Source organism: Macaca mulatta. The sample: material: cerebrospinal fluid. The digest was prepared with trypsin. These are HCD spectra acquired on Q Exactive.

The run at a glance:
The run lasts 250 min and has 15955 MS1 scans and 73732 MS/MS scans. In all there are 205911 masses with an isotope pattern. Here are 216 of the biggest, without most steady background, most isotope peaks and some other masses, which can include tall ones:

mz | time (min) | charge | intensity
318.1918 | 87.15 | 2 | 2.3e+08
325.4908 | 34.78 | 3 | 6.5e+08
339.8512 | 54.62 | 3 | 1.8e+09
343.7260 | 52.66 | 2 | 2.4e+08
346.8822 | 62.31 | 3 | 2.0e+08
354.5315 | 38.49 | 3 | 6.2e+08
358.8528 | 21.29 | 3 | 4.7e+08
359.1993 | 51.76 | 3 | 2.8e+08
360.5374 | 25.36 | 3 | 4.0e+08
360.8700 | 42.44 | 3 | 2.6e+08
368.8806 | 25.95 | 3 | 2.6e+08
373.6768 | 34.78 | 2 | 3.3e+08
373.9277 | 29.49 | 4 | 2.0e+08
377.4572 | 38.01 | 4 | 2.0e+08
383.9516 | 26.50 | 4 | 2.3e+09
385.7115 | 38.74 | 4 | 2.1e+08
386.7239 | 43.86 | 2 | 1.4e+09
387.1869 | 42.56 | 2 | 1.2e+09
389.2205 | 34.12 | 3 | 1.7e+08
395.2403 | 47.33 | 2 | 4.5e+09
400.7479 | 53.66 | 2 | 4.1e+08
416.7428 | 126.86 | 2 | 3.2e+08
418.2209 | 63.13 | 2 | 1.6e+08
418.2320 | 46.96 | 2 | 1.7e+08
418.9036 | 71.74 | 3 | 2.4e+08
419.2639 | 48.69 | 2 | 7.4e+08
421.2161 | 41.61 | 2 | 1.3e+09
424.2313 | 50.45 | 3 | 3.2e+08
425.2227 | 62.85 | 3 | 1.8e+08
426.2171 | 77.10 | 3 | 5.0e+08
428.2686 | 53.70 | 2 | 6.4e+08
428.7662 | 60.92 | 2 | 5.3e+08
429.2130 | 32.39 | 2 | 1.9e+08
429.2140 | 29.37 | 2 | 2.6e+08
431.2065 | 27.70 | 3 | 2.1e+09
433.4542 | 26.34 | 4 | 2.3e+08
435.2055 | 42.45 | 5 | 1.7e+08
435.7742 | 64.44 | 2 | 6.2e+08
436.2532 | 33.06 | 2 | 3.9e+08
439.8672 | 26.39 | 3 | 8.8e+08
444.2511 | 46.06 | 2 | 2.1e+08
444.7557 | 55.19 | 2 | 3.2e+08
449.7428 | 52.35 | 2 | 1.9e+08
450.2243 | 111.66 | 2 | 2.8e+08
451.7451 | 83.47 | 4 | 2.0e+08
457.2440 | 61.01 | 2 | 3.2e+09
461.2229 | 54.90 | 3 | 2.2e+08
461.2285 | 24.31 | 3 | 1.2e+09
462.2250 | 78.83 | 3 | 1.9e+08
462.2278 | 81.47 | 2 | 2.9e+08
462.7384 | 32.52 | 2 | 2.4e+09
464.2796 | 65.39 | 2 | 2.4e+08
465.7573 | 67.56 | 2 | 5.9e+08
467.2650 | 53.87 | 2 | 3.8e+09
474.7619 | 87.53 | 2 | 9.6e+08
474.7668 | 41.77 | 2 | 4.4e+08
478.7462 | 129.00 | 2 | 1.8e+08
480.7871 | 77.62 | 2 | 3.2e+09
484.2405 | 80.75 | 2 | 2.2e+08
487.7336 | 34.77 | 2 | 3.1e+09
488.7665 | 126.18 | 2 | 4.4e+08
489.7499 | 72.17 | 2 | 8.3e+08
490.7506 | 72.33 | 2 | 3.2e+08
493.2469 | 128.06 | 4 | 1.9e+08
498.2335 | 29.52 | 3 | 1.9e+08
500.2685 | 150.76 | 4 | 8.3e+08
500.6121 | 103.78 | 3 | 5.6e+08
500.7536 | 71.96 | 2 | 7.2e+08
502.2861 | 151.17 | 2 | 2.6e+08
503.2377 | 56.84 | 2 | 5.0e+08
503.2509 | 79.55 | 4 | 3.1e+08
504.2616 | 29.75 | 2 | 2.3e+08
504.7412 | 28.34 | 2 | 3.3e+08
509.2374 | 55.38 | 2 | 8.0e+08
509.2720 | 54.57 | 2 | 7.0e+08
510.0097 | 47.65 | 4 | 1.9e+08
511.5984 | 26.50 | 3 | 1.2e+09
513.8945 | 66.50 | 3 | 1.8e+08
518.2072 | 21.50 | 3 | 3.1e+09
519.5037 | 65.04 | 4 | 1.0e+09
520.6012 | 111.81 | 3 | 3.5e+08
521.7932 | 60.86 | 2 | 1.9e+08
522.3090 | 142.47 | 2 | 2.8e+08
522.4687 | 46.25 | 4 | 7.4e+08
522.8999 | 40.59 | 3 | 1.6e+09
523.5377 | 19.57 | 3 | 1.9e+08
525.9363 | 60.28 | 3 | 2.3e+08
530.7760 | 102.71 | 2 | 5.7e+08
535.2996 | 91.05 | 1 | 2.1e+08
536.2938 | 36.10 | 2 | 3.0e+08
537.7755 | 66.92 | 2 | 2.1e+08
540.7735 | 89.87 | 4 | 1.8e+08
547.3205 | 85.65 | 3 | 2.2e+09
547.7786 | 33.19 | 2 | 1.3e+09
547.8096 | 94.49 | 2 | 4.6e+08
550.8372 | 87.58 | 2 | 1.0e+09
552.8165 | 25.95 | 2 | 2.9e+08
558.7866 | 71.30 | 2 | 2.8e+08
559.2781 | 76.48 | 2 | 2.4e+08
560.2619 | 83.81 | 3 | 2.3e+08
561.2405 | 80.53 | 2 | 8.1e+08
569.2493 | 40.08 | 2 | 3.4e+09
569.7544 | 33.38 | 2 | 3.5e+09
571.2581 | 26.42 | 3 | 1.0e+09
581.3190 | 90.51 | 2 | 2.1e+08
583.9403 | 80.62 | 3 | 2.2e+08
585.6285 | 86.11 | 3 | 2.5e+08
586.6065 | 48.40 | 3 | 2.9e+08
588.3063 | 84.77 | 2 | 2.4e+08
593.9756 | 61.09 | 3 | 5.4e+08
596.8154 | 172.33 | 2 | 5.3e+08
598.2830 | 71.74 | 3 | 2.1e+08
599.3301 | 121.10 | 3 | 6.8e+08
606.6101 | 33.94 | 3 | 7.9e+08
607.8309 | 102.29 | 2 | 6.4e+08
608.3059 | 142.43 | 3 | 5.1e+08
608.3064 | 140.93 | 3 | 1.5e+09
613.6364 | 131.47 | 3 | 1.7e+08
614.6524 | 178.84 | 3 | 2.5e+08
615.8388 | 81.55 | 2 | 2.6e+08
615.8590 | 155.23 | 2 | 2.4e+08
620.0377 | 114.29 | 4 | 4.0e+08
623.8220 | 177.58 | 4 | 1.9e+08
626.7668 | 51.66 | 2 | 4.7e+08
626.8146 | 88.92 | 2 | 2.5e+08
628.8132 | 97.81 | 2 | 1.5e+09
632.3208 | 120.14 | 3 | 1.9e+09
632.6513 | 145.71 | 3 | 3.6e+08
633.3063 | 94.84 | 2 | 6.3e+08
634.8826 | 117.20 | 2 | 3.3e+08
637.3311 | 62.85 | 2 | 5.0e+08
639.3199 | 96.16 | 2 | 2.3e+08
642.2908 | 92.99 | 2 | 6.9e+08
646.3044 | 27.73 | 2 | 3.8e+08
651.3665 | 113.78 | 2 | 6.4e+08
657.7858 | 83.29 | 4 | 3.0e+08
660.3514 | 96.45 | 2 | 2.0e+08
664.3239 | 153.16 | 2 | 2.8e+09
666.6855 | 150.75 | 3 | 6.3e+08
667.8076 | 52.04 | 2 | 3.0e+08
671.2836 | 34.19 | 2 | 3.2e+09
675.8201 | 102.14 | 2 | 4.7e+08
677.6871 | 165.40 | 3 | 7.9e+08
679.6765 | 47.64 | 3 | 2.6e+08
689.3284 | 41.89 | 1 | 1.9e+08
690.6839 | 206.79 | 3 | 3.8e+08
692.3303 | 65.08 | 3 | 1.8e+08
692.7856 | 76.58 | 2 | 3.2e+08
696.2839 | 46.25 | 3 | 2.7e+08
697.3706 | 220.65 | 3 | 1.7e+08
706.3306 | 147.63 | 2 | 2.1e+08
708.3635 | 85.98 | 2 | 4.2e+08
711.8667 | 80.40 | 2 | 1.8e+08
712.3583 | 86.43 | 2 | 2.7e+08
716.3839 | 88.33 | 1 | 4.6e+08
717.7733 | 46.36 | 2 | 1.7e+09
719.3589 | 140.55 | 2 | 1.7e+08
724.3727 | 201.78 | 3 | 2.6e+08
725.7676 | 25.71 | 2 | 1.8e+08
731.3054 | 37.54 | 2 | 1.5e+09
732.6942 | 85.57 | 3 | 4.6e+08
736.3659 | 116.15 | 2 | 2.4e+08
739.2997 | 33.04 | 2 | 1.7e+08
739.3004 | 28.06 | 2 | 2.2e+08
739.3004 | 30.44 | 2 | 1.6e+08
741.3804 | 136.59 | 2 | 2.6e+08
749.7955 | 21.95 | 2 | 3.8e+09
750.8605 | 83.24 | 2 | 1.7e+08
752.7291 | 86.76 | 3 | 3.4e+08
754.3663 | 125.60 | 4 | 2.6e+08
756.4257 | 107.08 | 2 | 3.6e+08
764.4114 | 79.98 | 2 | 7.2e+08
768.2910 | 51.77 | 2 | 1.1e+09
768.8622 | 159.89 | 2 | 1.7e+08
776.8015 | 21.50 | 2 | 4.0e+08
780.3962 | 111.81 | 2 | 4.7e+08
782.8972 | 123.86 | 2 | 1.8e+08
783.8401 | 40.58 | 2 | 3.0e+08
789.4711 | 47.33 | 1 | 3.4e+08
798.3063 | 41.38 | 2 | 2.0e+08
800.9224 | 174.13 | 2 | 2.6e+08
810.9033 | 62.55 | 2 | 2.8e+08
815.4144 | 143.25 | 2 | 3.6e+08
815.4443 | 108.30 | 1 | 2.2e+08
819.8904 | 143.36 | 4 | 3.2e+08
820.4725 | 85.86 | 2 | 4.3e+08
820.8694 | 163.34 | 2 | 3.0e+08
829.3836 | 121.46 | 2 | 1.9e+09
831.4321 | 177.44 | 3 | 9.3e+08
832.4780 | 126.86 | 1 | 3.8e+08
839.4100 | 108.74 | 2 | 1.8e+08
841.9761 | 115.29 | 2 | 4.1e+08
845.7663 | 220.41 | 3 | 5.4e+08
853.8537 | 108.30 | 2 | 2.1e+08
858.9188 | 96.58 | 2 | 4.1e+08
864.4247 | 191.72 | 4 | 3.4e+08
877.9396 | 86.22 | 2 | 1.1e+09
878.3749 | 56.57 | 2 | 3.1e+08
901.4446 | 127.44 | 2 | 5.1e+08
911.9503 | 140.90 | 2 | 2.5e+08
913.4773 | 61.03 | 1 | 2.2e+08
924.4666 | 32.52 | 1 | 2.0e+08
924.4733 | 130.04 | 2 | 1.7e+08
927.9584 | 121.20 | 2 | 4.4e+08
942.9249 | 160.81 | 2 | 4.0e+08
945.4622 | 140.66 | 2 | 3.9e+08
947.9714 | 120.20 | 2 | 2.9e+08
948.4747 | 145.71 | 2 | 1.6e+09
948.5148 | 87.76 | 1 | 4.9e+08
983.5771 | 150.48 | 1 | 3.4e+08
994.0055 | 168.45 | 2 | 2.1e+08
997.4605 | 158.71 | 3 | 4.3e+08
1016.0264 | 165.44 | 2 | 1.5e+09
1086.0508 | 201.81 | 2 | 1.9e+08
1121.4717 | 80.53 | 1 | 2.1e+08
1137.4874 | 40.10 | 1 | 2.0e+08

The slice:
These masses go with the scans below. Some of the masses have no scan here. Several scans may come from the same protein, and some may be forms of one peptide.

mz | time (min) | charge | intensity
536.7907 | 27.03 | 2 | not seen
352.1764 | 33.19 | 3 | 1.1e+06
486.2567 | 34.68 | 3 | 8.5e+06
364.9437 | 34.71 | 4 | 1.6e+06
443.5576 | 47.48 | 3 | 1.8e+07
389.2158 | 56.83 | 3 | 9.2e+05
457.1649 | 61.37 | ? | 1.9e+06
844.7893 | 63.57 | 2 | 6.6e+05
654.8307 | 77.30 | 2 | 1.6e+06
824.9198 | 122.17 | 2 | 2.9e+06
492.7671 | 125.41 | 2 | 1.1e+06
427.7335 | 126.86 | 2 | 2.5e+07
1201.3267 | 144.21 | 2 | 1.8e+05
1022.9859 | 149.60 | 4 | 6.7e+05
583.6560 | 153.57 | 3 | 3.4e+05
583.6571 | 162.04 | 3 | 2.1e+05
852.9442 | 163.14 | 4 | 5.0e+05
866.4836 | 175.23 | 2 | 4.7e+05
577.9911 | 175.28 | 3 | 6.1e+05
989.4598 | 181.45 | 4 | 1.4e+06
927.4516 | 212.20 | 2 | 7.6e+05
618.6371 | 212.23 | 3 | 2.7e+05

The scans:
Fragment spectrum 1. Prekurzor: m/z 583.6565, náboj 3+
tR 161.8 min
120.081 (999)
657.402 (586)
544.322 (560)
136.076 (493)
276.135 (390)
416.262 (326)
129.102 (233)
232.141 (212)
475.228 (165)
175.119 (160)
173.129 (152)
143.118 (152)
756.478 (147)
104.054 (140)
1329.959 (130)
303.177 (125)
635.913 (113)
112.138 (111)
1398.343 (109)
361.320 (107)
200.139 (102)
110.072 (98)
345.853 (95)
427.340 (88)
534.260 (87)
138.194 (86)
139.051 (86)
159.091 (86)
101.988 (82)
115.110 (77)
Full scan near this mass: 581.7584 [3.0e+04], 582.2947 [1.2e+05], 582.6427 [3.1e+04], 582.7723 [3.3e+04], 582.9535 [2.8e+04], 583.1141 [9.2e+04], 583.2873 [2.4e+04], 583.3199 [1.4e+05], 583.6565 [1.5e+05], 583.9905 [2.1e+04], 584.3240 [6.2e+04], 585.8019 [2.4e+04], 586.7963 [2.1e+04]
Sequences that fit: {"GLFQVVSGGM(+15.99)VLQLQR selected as M+1": "strong, 90%"}
From: Complement C1q subcomponent subunit A (ADIC, A0A3B0INW9)
Marked peaks:
- y1, 175.119
- y2, 303.177
- y3, 416.262
- y4, 544.322
- y5, 657.402
- y6, 756.478
- a2, 143.118
- internal FQ, 276.135
- imm(M), 104.054
- imm(F), 120.081

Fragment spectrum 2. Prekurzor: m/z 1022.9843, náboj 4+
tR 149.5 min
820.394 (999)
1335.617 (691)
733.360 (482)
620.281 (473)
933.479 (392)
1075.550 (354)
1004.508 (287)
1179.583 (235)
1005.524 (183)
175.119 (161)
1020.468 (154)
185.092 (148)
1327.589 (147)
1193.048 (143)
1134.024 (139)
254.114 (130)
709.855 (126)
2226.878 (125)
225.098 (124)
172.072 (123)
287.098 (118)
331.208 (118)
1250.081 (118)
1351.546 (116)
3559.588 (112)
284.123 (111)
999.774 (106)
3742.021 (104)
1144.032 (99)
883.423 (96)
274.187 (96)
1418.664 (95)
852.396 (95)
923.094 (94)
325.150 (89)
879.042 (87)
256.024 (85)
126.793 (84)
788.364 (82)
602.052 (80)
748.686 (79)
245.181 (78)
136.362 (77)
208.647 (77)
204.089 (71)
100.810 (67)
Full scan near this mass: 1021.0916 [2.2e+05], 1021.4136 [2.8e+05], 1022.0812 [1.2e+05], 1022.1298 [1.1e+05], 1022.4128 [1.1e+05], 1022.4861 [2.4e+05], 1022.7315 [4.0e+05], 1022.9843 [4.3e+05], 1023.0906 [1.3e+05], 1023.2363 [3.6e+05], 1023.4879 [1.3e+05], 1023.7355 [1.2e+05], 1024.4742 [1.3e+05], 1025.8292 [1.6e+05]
Sequences that fit: {"KPGSETPLPEPDLAHC(+57.02)FYSGTVNGDPSSAAALSLC(+57.02)EGVR selected as M+2": "moderate, 70%", "KPGSETPLPEPDLAHC(+57.02)FYSGTVN(+0.98)GDPSSAAALSLC(+57.02)EGVR selected as M+1": "very weak, 20%"}
From: A disintegrin and metalloproteinase with thrombospondin motifs 1 (ADAMTS1, G7MNA9)
Marked peaks, taking the likeliest candidate:
- y1, 175.119
- y2, 274.187
- y3, 331.208
- y5, 620.281
- y6, 733.360
- y7, 820.394
- y8, 933.479
- y9, 1004.508
- y10, 1075.550
- y17^2+, 852.396
- b18^2+, 1020.468
- b25^2+, 1335.617
- b26^3+, 923.094
- b21-18^2+, 1134.024
- b27-18^2+, 1418.664
- internal NG, 172.072
- internal PS, 185.092
- internal NGD, 287.098

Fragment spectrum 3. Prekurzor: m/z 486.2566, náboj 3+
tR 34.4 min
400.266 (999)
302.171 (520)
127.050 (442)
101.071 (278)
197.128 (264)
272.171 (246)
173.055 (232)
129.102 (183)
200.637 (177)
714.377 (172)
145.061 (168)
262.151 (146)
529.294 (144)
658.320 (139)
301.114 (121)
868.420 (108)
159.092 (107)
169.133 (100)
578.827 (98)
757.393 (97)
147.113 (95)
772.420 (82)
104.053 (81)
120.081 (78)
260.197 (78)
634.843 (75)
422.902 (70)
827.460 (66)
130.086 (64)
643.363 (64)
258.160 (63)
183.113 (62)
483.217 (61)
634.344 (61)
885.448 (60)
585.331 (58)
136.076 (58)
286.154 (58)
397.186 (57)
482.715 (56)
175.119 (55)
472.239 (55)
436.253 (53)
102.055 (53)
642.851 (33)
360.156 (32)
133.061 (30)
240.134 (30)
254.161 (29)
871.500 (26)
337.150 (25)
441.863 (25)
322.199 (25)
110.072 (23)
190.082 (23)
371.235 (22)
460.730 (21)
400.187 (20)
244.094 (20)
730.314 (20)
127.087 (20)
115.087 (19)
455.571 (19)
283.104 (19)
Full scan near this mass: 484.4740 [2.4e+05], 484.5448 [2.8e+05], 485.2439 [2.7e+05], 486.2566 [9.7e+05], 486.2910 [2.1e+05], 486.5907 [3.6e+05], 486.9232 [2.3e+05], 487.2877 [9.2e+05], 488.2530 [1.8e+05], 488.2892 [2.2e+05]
Sequences that fit: {"GDQVWVEKDPRK": "very strong, 99%"}
From: Complement C1q subcomponent subunit A (ADIC, A0A3B0INW9)
Marked peaks:
- y1, 147.113
- y3, 400.266
- y3^2+, 200.637
- y5^2+, 322.199
- y7, 871.500
- y7^2+, 436.253
- y8^2+, 529.294
- y9^2+, 578.827
- y10^2+, 642.851
- b2, 173.055
- b3, 301.114
- b4, 400.187
- y1-18, 129.102
- y1-17, 130.086
- y10-17^2+, 634.344
- b3-18, 283.104
- a2, 145.061
- internal VEKD, 472.239
- imm(Q), 101.071
- imm(E), 102.055
- imm(W), 159.092
- y10-17^2+ isotope, 634.843

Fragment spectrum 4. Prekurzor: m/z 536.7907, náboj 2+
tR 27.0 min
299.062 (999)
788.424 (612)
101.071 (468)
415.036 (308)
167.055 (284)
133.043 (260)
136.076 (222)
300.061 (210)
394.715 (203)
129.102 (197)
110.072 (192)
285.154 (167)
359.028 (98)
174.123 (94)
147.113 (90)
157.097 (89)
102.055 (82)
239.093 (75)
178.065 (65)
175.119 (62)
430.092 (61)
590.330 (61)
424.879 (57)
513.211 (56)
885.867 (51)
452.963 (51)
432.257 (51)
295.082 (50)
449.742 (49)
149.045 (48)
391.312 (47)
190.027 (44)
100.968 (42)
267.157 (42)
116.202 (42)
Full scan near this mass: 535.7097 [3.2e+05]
Sequences that fit: {"VGQPTGTGSIR": "strong, 95%"}
From: A disintegrin and metalloproteinase with thrombospondin motifs 1 (ADAMTS1, G7MNA9)
Marked peaks:
- y1, 175.119
- y4, 432.257
- y5^2+, 267.157
- y6, 590.330
- y8, 788.424
- y8^2+, 394.715
- b2, 157.097
- b3, 285.154
- y9-18^2+, 449.742
- a2, 129.102
- imm(Q), 101.071

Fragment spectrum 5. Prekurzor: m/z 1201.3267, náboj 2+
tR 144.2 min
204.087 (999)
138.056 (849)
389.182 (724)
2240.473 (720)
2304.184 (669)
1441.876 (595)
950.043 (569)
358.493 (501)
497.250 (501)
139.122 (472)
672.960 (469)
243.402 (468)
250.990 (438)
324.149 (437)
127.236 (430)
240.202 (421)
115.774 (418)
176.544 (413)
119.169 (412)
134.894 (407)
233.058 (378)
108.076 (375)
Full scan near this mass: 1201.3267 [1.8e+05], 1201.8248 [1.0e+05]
Sequences that fit: no confident match

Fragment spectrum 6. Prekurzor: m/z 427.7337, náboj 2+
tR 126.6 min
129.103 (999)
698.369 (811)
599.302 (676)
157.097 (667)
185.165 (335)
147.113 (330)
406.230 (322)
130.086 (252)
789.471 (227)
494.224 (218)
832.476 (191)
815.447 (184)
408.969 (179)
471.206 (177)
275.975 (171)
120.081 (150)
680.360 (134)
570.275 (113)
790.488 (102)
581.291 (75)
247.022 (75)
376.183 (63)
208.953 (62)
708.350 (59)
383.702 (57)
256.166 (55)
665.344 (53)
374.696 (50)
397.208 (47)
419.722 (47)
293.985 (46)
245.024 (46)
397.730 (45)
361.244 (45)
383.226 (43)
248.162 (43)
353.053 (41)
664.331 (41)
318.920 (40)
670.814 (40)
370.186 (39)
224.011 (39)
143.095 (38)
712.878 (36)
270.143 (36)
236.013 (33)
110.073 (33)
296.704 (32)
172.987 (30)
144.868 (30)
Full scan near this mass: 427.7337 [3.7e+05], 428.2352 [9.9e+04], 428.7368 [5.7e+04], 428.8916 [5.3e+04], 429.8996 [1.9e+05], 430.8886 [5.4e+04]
Sequences that fit: {"(+43.01)-IVTSTYK": "moderate, 75%", "something else": "very weak, 25%"}
From: Cathepsin Z (CTSZ, G7N4B3), if the peptide is right
Marked peaks:
- y1, 147.113
- y5, 599.302
- y6, 698.369
- b1, 157.097
- b2, 256.166
- b6, 708.350
- y1-17, 130.086
- y5-18, 581.291
- y6-18, 680.360
- a1, 129.103

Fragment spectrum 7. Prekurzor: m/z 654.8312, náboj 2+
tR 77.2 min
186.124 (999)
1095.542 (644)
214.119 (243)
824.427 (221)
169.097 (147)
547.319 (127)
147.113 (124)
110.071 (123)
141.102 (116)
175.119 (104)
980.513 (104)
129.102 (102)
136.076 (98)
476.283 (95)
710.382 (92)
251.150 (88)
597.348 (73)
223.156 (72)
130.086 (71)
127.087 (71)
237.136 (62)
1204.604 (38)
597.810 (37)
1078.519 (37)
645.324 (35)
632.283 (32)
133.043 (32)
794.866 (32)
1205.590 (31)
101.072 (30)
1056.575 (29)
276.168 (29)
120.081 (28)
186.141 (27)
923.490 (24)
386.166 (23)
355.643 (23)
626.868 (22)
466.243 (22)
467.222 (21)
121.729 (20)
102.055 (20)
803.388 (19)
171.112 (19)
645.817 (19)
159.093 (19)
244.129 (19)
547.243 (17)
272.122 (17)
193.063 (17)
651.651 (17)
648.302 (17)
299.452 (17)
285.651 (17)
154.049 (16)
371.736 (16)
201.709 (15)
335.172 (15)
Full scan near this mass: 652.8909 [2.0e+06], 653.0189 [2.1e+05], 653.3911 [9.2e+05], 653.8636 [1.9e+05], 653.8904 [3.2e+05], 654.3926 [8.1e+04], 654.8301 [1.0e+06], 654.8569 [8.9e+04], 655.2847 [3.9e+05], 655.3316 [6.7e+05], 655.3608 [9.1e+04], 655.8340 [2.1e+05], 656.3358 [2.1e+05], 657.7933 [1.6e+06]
Sequences that fit: {"NVN(+0.98)GVNYASITR": "very strong, 99%"}
From: Cathepsin Z (CTSZ, G7N4B3)
Marked peaks:
- y1, 175.119
- y2, 276.168
- y4, 476.283
- y5, 547.319
- y6, 710.382
- y7, 824.427
- y8, 923.490
- y9, 980.513
- y10, 1095.542
- y11^2+, 597.810
- b2, 214.119
- b4, 386.166
- y10-17, 1078.519
- b5-18, 467.222
- a2, 186.124
- internal VN(+0.98)G, 272.122
- imm(Y), 136.076

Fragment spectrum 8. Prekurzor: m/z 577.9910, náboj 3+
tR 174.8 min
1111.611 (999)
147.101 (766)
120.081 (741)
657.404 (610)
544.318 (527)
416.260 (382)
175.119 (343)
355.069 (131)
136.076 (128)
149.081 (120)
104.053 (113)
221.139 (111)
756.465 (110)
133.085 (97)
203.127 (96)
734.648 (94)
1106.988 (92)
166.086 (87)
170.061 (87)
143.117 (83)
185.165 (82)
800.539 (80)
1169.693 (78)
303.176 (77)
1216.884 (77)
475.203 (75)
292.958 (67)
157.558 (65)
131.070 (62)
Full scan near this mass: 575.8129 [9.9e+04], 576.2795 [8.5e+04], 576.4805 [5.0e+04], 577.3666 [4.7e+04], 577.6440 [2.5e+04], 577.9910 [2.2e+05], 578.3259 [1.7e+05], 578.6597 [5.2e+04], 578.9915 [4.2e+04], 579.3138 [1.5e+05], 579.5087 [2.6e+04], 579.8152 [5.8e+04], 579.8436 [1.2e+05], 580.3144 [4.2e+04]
Sequences that fit: {"GLFQVVSGGMVLQLQR": "strong, 90%"}
From: Complement C1q subcomponent subunit A (ADIC, A0A3B0INW9)
Marked peaks:
- y1, 175.119
- y2, 303.176
- y3, 416.260
- y4, 544.318
- y5, 657.404
- y6, 756.465
- a2, 143.117
- imm(M), 104.053
- imm(F), 120.081

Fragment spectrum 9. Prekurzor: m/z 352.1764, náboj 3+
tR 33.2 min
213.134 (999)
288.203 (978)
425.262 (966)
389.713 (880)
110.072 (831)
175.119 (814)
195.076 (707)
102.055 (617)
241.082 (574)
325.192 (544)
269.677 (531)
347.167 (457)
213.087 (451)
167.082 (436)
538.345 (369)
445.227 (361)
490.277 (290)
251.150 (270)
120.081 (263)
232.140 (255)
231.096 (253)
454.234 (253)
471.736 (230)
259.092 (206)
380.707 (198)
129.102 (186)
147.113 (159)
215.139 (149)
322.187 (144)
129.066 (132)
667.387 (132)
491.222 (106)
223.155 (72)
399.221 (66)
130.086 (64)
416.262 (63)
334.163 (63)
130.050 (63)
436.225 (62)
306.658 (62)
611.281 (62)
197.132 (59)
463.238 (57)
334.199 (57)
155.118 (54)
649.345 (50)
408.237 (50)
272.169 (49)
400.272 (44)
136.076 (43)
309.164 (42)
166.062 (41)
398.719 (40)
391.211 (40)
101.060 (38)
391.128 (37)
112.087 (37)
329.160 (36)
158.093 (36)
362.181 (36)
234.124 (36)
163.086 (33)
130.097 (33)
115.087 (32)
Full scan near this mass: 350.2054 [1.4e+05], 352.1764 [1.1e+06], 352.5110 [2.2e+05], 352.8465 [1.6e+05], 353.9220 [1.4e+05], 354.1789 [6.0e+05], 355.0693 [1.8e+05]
Sequences that fit: {"EEEEIHIR": "very strong, 99%"}
From: Platelet-activating factor acetylhydrolase (PLA2G7, F6SQA6)
Marked peaks:
- y1, 175.119
- y2, 288.203
- y3, 425.262
- y3^2+, 213.134
- y4, 538.345
- y4^2+, 269.677
- y5, 667.387
- y5^2+, 334.199
- y6^2+, 398.719
- y7^2+, 463.238
- y7^3+, 309.164
- b2, 259.092
- y1-17, 158.093
- y3-17, 408.237
- y5-18^2+, 325.192
- y6-18^2+, 389.713
- y7-18^2+, 454.234
- b2-18, 241.082
- a1, 102.055
- a2, 231.096
- internal IH-28, 223.155
- internal IH, 251.150
- imm(H), 110.072
- imm(R-17), 112.087

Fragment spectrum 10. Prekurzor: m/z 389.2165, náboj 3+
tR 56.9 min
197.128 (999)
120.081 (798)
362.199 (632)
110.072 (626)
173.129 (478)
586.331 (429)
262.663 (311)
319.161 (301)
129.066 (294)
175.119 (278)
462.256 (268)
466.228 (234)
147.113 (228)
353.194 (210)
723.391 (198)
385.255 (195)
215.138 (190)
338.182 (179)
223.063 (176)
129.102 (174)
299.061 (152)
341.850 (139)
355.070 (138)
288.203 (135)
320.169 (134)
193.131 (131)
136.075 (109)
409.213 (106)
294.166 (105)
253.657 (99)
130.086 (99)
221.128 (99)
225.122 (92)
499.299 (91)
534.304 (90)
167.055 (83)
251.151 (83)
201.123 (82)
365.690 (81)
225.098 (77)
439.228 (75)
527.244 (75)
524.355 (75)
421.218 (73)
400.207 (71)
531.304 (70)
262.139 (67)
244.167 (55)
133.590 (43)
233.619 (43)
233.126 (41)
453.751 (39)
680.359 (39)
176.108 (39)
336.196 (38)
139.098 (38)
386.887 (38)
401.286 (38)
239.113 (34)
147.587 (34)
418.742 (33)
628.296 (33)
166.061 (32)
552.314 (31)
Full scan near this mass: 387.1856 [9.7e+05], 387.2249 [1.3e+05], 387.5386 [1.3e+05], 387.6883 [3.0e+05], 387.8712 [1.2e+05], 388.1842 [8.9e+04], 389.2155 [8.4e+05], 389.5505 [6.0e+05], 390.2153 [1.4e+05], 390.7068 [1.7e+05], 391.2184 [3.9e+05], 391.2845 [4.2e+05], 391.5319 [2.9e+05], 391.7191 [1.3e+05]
Sequences that fit: {"EISIHSNPLR": "strong, 95%"}
From: Leucine rich repeat neuronal 1 (LRRN1, F6R6D9)
Marked peaks:
- y1, 175.119
- y2, 288.203
- y3, 385.255
- y3^2+, 193.131
- y4, 499.299
- y5, 586.331
- y6, 723.391
- y6^2+, 362.199
- y7^2+, 418.742
- y8^2+, 462.256
- y6-18^2+, 353.194
- b2-18, 225.122
- a2, 215.138
- internal SIH-18, 320.169
- internal SIH, 338.182
- imm(H), 110.072

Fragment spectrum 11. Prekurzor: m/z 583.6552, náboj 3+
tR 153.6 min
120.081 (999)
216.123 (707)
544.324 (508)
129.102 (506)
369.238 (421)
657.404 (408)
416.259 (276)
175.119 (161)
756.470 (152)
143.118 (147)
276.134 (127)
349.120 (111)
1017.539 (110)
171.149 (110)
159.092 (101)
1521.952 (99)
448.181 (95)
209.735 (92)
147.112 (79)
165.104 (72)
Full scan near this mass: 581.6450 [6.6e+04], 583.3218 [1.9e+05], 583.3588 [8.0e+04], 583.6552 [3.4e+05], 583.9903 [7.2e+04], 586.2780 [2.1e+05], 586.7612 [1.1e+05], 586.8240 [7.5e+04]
Sequences that fit: {"GLFQVVSGGM(+15.99)VLQLQR selected as M+1": "strong, 90%"}
From: Complement C1q subcomponent subunit A (ADIC, A0A3B0INW9)
Marked peaks:
- y1, 175.119
- y3, 416.259
- y4, 544.324
- y5, 657.404
- y6, 756.470
- y9, 1017.539
- a2, 143.118
- internal FQ, 276.134
- internal SGGM(+15.99), 349.120
- imm(F), 120.081

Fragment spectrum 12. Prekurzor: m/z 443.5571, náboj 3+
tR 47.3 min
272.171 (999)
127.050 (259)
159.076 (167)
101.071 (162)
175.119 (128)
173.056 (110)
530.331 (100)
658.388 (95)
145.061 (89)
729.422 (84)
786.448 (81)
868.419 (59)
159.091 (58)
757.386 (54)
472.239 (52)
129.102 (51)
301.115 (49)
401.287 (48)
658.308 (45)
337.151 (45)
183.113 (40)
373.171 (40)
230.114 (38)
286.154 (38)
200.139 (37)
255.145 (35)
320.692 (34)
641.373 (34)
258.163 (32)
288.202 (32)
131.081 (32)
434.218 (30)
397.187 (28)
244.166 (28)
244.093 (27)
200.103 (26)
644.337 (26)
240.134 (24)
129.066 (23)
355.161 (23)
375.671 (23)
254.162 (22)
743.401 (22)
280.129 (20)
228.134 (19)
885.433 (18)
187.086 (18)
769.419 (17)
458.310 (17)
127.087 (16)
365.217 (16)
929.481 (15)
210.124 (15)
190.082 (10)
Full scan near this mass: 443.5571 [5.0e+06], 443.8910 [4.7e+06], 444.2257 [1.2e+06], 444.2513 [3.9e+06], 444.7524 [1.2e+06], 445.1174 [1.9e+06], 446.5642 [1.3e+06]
Against scan 3, this peptide measures about 128.10 Da lighter. Recurring here: scan 3's b2 and b3. Moved by the same mass: scan 3's y3 to 272.171 (y2 here), y7 to 743.401 (y6 here).
Sequences that fit: {"GDQVWVEKDPR": "very strong, 99%"}
From: Complement C1q subcomponent subunit A (ADIC, A0A3B0INW9)
Marked peaks:
- y1, 175.119
- y2, 272.171
- y5, 644.337
- y6, 743.401
- y7, 929.481
- b2, 173.056
- b3, 301.115
- y2-18, 254.162
- y2-17, 255.145
- a2, 145.061
- internal QV-28, 200.139
- internal QV, 228.134
- internal DQ, 244.093
- internal VW, 286.154
- internal EKD-18, 355.161
- internal EKD, 373.171
- internal VEKD, 472.239
- imm(Q), 101.071
- imm(W), 159.091
Probably co-isolated: TGAQELLR [z=2] - b2 159.076, b3 230.114, y2 288.202, y3 401.287, y4 530.331, y5 658.388, y6 729.422, y7 786.448

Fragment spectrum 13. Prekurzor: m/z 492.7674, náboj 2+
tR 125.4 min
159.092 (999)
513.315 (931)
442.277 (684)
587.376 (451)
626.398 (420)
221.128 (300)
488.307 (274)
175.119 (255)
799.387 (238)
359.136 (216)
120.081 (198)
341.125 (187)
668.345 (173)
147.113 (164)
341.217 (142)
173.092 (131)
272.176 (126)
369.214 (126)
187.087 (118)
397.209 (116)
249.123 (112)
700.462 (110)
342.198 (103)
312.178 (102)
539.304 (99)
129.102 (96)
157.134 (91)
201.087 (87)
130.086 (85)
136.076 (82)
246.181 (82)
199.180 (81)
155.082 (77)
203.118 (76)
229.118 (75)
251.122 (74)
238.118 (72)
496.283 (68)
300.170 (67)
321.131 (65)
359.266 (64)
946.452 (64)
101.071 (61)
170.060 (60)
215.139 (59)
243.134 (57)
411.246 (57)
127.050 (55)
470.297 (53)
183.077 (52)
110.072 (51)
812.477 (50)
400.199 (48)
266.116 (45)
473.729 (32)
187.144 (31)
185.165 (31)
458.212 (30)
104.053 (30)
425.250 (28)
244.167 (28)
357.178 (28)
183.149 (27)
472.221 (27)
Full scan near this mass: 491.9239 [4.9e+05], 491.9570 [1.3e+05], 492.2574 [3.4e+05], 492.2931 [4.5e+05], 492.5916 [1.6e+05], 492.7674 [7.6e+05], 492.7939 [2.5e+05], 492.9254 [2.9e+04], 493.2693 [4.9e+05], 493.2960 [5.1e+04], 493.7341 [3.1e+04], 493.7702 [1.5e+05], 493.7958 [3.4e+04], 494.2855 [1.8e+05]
Sequences that fit: {"GDWLAPLGR": "very strong, 99%"}
From: Cathepsin Z (CTSZ, G7N4B3)
Marked peaks:
- y1, 175.119
- y4, 442.277
- y5, 513.315
- y6, 626.398
- y7, 812.477
- b3, 359.136
- b4, 472.221
- y4-17, 425.250
- y5-17, 496.283
- b3-18, 341.125
- internal WL-28, 272.176
- internal WL, 300.170
- imm(W), 159.092
Probably co-isolated: EALLTFMEQVHR [z=3] - b2 201.087, y2 312.178, y3 411.246, y4 539.304, y5 668.345, y6 799.387, y7 946.452

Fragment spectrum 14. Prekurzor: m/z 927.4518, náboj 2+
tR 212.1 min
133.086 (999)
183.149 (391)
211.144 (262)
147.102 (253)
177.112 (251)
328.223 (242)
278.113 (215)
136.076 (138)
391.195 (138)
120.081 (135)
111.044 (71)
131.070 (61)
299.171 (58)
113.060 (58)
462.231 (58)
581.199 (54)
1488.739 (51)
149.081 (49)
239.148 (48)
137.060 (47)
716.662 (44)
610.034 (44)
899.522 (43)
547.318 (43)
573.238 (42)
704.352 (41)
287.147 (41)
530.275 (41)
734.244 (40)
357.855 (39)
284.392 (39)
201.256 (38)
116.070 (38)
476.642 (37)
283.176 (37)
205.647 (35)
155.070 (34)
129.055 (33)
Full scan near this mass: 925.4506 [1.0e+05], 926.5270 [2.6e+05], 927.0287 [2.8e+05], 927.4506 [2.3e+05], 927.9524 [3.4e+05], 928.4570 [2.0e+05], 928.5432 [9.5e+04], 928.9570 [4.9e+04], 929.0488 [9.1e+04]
Sequences that fit: {"YNLAIEELC(+57.02)TFGDPIV": "strong, 90%"}
From: Cathepsin Z (CTSZ, G7N4B3)
Marked peaks:
- y3, 328.223
- b2, 278.113
- b3, 391.195
- b4, 462.231
- b6, 704.352
- internal NLA, 299.171
- imm(F), 120.081
- imm(Y), 136.076

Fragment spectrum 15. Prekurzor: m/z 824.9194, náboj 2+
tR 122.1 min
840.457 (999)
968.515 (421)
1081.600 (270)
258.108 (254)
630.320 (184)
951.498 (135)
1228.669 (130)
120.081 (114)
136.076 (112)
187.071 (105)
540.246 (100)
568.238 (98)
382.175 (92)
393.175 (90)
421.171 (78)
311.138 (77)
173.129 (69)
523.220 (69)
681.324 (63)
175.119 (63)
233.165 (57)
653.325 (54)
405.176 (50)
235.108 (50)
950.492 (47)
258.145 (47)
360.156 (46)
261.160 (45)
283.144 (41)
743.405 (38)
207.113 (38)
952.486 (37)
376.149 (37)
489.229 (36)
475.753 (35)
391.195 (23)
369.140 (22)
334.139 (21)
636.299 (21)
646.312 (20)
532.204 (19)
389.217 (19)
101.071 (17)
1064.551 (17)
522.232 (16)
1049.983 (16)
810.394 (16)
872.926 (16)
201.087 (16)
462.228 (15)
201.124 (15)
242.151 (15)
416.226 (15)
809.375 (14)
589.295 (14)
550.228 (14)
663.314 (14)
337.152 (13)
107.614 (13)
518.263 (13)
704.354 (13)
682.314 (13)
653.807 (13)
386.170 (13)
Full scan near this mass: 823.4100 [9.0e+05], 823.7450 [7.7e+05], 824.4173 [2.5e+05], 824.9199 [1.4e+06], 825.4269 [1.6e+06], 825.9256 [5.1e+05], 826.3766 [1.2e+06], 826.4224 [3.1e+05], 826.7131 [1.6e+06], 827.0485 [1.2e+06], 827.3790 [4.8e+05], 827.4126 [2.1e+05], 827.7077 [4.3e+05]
Sequences that fit: {"GEAYFIQPLPAASER": "very strong, 99%"}
From: A disintegrin and metalloproteinase with thrombospondin motifs 1 (ADAMTS1, G7MNA9)
Marked peaks:
- y1, 175.119
- y3, 391.195
- y4, 462.228
- y6, 630.320
- y7, 743.405
- y8, 840.457
- y9, 968.515
- y10, 1081.600
- y11, 1228.669
- b2, 187.071
- b3, 258.108
- b4, 421.171
- b5, 568.238
- b6, 681.324
- b7, 809.375
- y9-18^2+, 475.753
- b5-18, 550.228
- b6-18, 663.314
- a4, 393.175
- a5, 540.246
- a6, 653.325
- internal EA, 201.087
- internal AY-28, 207.113
- internal FI-28, 233.165
- internal AY, 235.108
- internal IQ, 242.151
- internal FI, 261.160
- internal YF-28, 283.144
- internal YF, 311.138
- internal AYF, 382.175
- internal FIQ, 389.217
- imm(Q), 101.071
- imm(F), 120.081
- imm(Y), 136.076

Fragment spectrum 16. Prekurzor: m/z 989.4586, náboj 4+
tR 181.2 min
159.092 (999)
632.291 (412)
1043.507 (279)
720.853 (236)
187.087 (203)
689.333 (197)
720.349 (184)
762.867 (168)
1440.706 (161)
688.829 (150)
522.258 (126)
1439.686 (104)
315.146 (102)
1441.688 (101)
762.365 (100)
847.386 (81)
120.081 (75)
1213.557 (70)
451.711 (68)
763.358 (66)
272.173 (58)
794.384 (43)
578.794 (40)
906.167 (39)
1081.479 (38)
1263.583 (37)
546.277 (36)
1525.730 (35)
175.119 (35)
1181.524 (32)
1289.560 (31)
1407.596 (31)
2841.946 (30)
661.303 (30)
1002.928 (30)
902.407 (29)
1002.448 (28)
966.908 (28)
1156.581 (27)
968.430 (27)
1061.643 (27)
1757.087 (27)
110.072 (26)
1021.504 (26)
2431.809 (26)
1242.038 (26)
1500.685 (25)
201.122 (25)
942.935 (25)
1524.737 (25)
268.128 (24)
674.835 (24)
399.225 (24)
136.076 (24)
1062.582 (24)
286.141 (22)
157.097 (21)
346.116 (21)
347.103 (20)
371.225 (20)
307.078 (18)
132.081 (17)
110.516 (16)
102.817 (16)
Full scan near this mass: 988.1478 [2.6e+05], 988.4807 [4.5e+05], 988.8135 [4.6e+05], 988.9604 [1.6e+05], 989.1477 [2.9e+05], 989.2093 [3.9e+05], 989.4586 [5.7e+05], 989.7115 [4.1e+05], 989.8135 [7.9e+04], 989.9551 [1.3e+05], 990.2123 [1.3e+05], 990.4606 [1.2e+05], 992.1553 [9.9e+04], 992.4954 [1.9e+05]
Sequences that fit: {"GAWPSTLLSVQHVLDC(+57.02)ANAGSC(+57.02)EGGN(+0.98)DLPVWDYAHR selected as M+1": "moderate, 75%", "GAWPSTLLSVQHVLDC(+57.02)AN(+0.98)AGSC(+57.02)EGGNDLPVWDYAHR selected as M+1": "very weak, 10%", "GAWPSTLLSVQHVLDC(+57.02)ANAGSC(+57.02)EGGNDLPVWDYAHR selected as M+2": "very weak, 5%"}
From: Cathepsin Z (CTSZ, G7N4B3)
Marked peaks, taking the likeliest candidate:
- y1, 175.119
- y4, 546.277
- y5, 661.303
- y6, 847.386
- y8, 1043.507
- y8^2+, 522.258
- y9, 1156.581
- y9^2+, 578.794
- y13, 1500.685
- y18^2+, 1002.928
- y23^2+, 1289.560
- y25^2+, 1407.596
- y32^3+, 1181.524
- b3, 315.146
- internal PST-18, 268.128
- internal PST, 286.141
- internal C(+57.02)AN, 346.116
- internal DC(+57.02)A, 347.103
- internal PSTL, 399.225
- imm(H), 110.072
- imm(Y), 136.076
- imm(W), 159.092

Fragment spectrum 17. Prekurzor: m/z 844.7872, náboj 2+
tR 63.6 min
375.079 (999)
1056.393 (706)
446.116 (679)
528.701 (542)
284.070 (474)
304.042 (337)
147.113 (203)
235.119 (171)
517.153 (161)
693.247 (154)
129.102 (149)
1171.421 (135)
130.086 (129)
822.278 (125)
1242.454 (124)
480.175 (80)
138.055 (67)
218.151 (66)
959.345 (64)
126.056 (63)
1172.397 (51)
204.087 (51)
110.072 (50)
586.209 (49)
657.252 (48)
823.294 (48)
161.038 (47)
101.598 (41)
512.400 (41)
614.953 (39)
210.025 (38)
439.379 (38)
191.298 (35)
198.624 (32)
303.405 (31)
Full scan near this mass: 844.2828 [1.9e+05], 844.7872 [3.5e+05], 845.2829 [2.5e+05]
Sequences that fit: none found

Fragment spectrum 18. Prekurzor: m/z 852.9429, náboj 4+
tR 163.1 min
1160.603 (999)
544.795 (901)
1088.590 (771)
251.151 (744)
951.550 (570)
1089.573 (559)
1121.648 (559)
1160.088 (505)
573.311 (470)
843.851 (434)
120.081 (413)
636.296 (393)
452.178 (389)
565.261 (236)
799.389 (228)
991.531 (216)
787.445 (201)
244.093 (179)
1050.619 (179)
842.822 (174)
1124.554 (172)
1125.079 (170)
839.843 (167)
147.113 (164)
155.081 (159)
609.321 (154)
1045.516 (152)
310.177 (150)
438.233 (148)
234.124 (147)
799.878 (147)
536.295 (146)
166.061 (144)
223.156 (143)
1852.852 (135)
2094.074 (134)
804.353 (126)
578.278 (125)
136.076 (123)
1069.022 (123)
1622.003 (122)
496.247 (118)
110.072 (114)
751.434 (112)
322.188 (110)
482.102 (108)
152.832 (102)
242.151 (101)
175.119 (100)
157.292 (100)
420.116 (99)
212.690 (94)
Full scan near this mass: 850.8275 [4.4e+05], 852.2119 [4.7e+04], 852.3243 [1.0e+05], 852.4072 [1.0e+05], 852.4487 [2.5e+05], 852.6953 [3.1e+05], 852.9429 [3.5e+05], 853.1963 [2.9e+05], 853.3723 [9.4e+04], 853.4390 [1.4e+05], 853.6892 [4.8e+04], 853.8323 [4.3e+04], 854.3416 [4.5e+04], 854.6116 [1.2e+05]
Sequences that fit: {"LHAFDQQ(+0.98)LHLELRPDSSFLAPGFTLQNVGR selected as M+1": "weak, 45%", "LHAFDQ(+0.98)QLHLELRPDSSFLAPGFTLQNVGR selected as M+1": "weak, 45%"}
From: A disintegrin and metalloproteinase with thrombospondin motifs 1 (ADAMTS1, G7MNA9)
Marked peaks, taking the likeliest candidate:
- y1, 175.119
- y5, 573.311
- y7, 787.445
- y9, 991.531
- y10, 1088.590
- y10^2+, 544.795
- b2, 251.151
- b3, 322.188
- b19^2+, 1125.079
- b20^2+, 1160.603
- a2, 223.156
- internal PG, 155.081
- internal LQ, 242.151
- internal DQ, 244.093
- imm(H), 110.072
- imm(F), 120.081

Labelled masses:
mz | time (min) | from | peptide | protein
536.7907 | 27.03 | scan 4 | VGQPTGTGSIR | ADAMTS1
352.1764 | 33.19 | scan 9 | EEEEIHIR | PLA2G7
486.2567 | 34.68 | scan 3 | GDQVWVEKDPRK | ADIC
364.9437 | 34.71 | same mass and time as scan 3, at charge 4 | GDQVWVEKDPRK | ADIC
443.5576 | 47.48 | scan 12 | GDQVWVEKDPR | ADIC
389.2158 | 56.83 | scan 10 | EISIHSNPLR | LRRN1
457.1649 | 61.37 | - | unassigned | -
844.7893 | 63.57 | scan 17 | unassigned | -
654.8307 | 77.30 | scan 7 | NVN(+0.98)GVNYASITR | CTSZ
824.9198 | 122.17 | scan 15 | GEAYFIQPLPAASER | ADAMTS1
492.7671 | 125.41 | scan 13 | GDWLAPLGR | CTSZ
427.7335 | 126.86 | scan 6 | (+43.01)-IVTSTYK (uncertain) | CTSZ, if the peptide is right
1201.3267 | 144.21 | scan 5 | unassigned | -
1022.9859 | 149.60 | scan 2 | KPGSETPLPEPDLAHC(+57.02)FYSGTVNGDPSSAAALSLC(+57.02)EGVR selected as M+2 (uncertain) | ADAMTS1
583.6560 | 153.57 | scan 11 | GLFQVVSGGM(+15.99)VLQLQR selected as M+1 | ADIC
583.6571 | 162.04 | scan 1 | GLFQVVSGGM(+15.99)VLQLQR selected as M+1 | ADIC
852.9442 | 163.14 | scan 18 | LHAFDQQ(+0.98)LHLELRPDSSFLAPGFTLQNVGR selected as M+1 (uncertain) | ADAMTS1
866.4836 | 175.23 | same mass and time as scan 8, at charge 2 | GLFQVVSGGMVLQLQR | ADIC
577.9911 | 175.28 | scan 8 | GLFQVVSGGMVLQLQR | ADIC
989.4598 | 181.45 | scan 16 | GAWPSTLLSVQHVLDC(+57.02)ANAGSC(+57.02)EGGN(+0.98)DLPVWDYAHR selected as M+1 (uncertain) | CTSZ
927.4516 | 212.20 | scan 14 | YNLAIEELC(+57.02)TFGDPIV | CTSZ
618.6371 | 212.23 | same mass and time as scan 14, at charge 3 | YNLAIEELC(+57.02)TFGDPIV | CTSZ

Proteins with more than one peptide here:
- Scans 1, 3, 8, 11 and 12: 3 peptides of Complement C1q subcomponent subunit A (ADIC, A0A3B0INW9). These scans cover residues 196-223 of its 245 residues.
- Scans 2, 4, 15 and 18: 4 peptides of A disintegrin and metalloproteinase with thrombospondin motifs 1 (ADAMTS1, G7MNA9). These scans cover residues 78-146, 153-167 and 239-249 of its 967 residues.
- Scans 7, 13, 14 and 16: 4 peptides of Cathepsin Z (CTSZ, G7N4B3). These scans cover residues 39-47, 70-81, 111-146 and 288-303 of its 303 residues. Scan 6 may belong here too.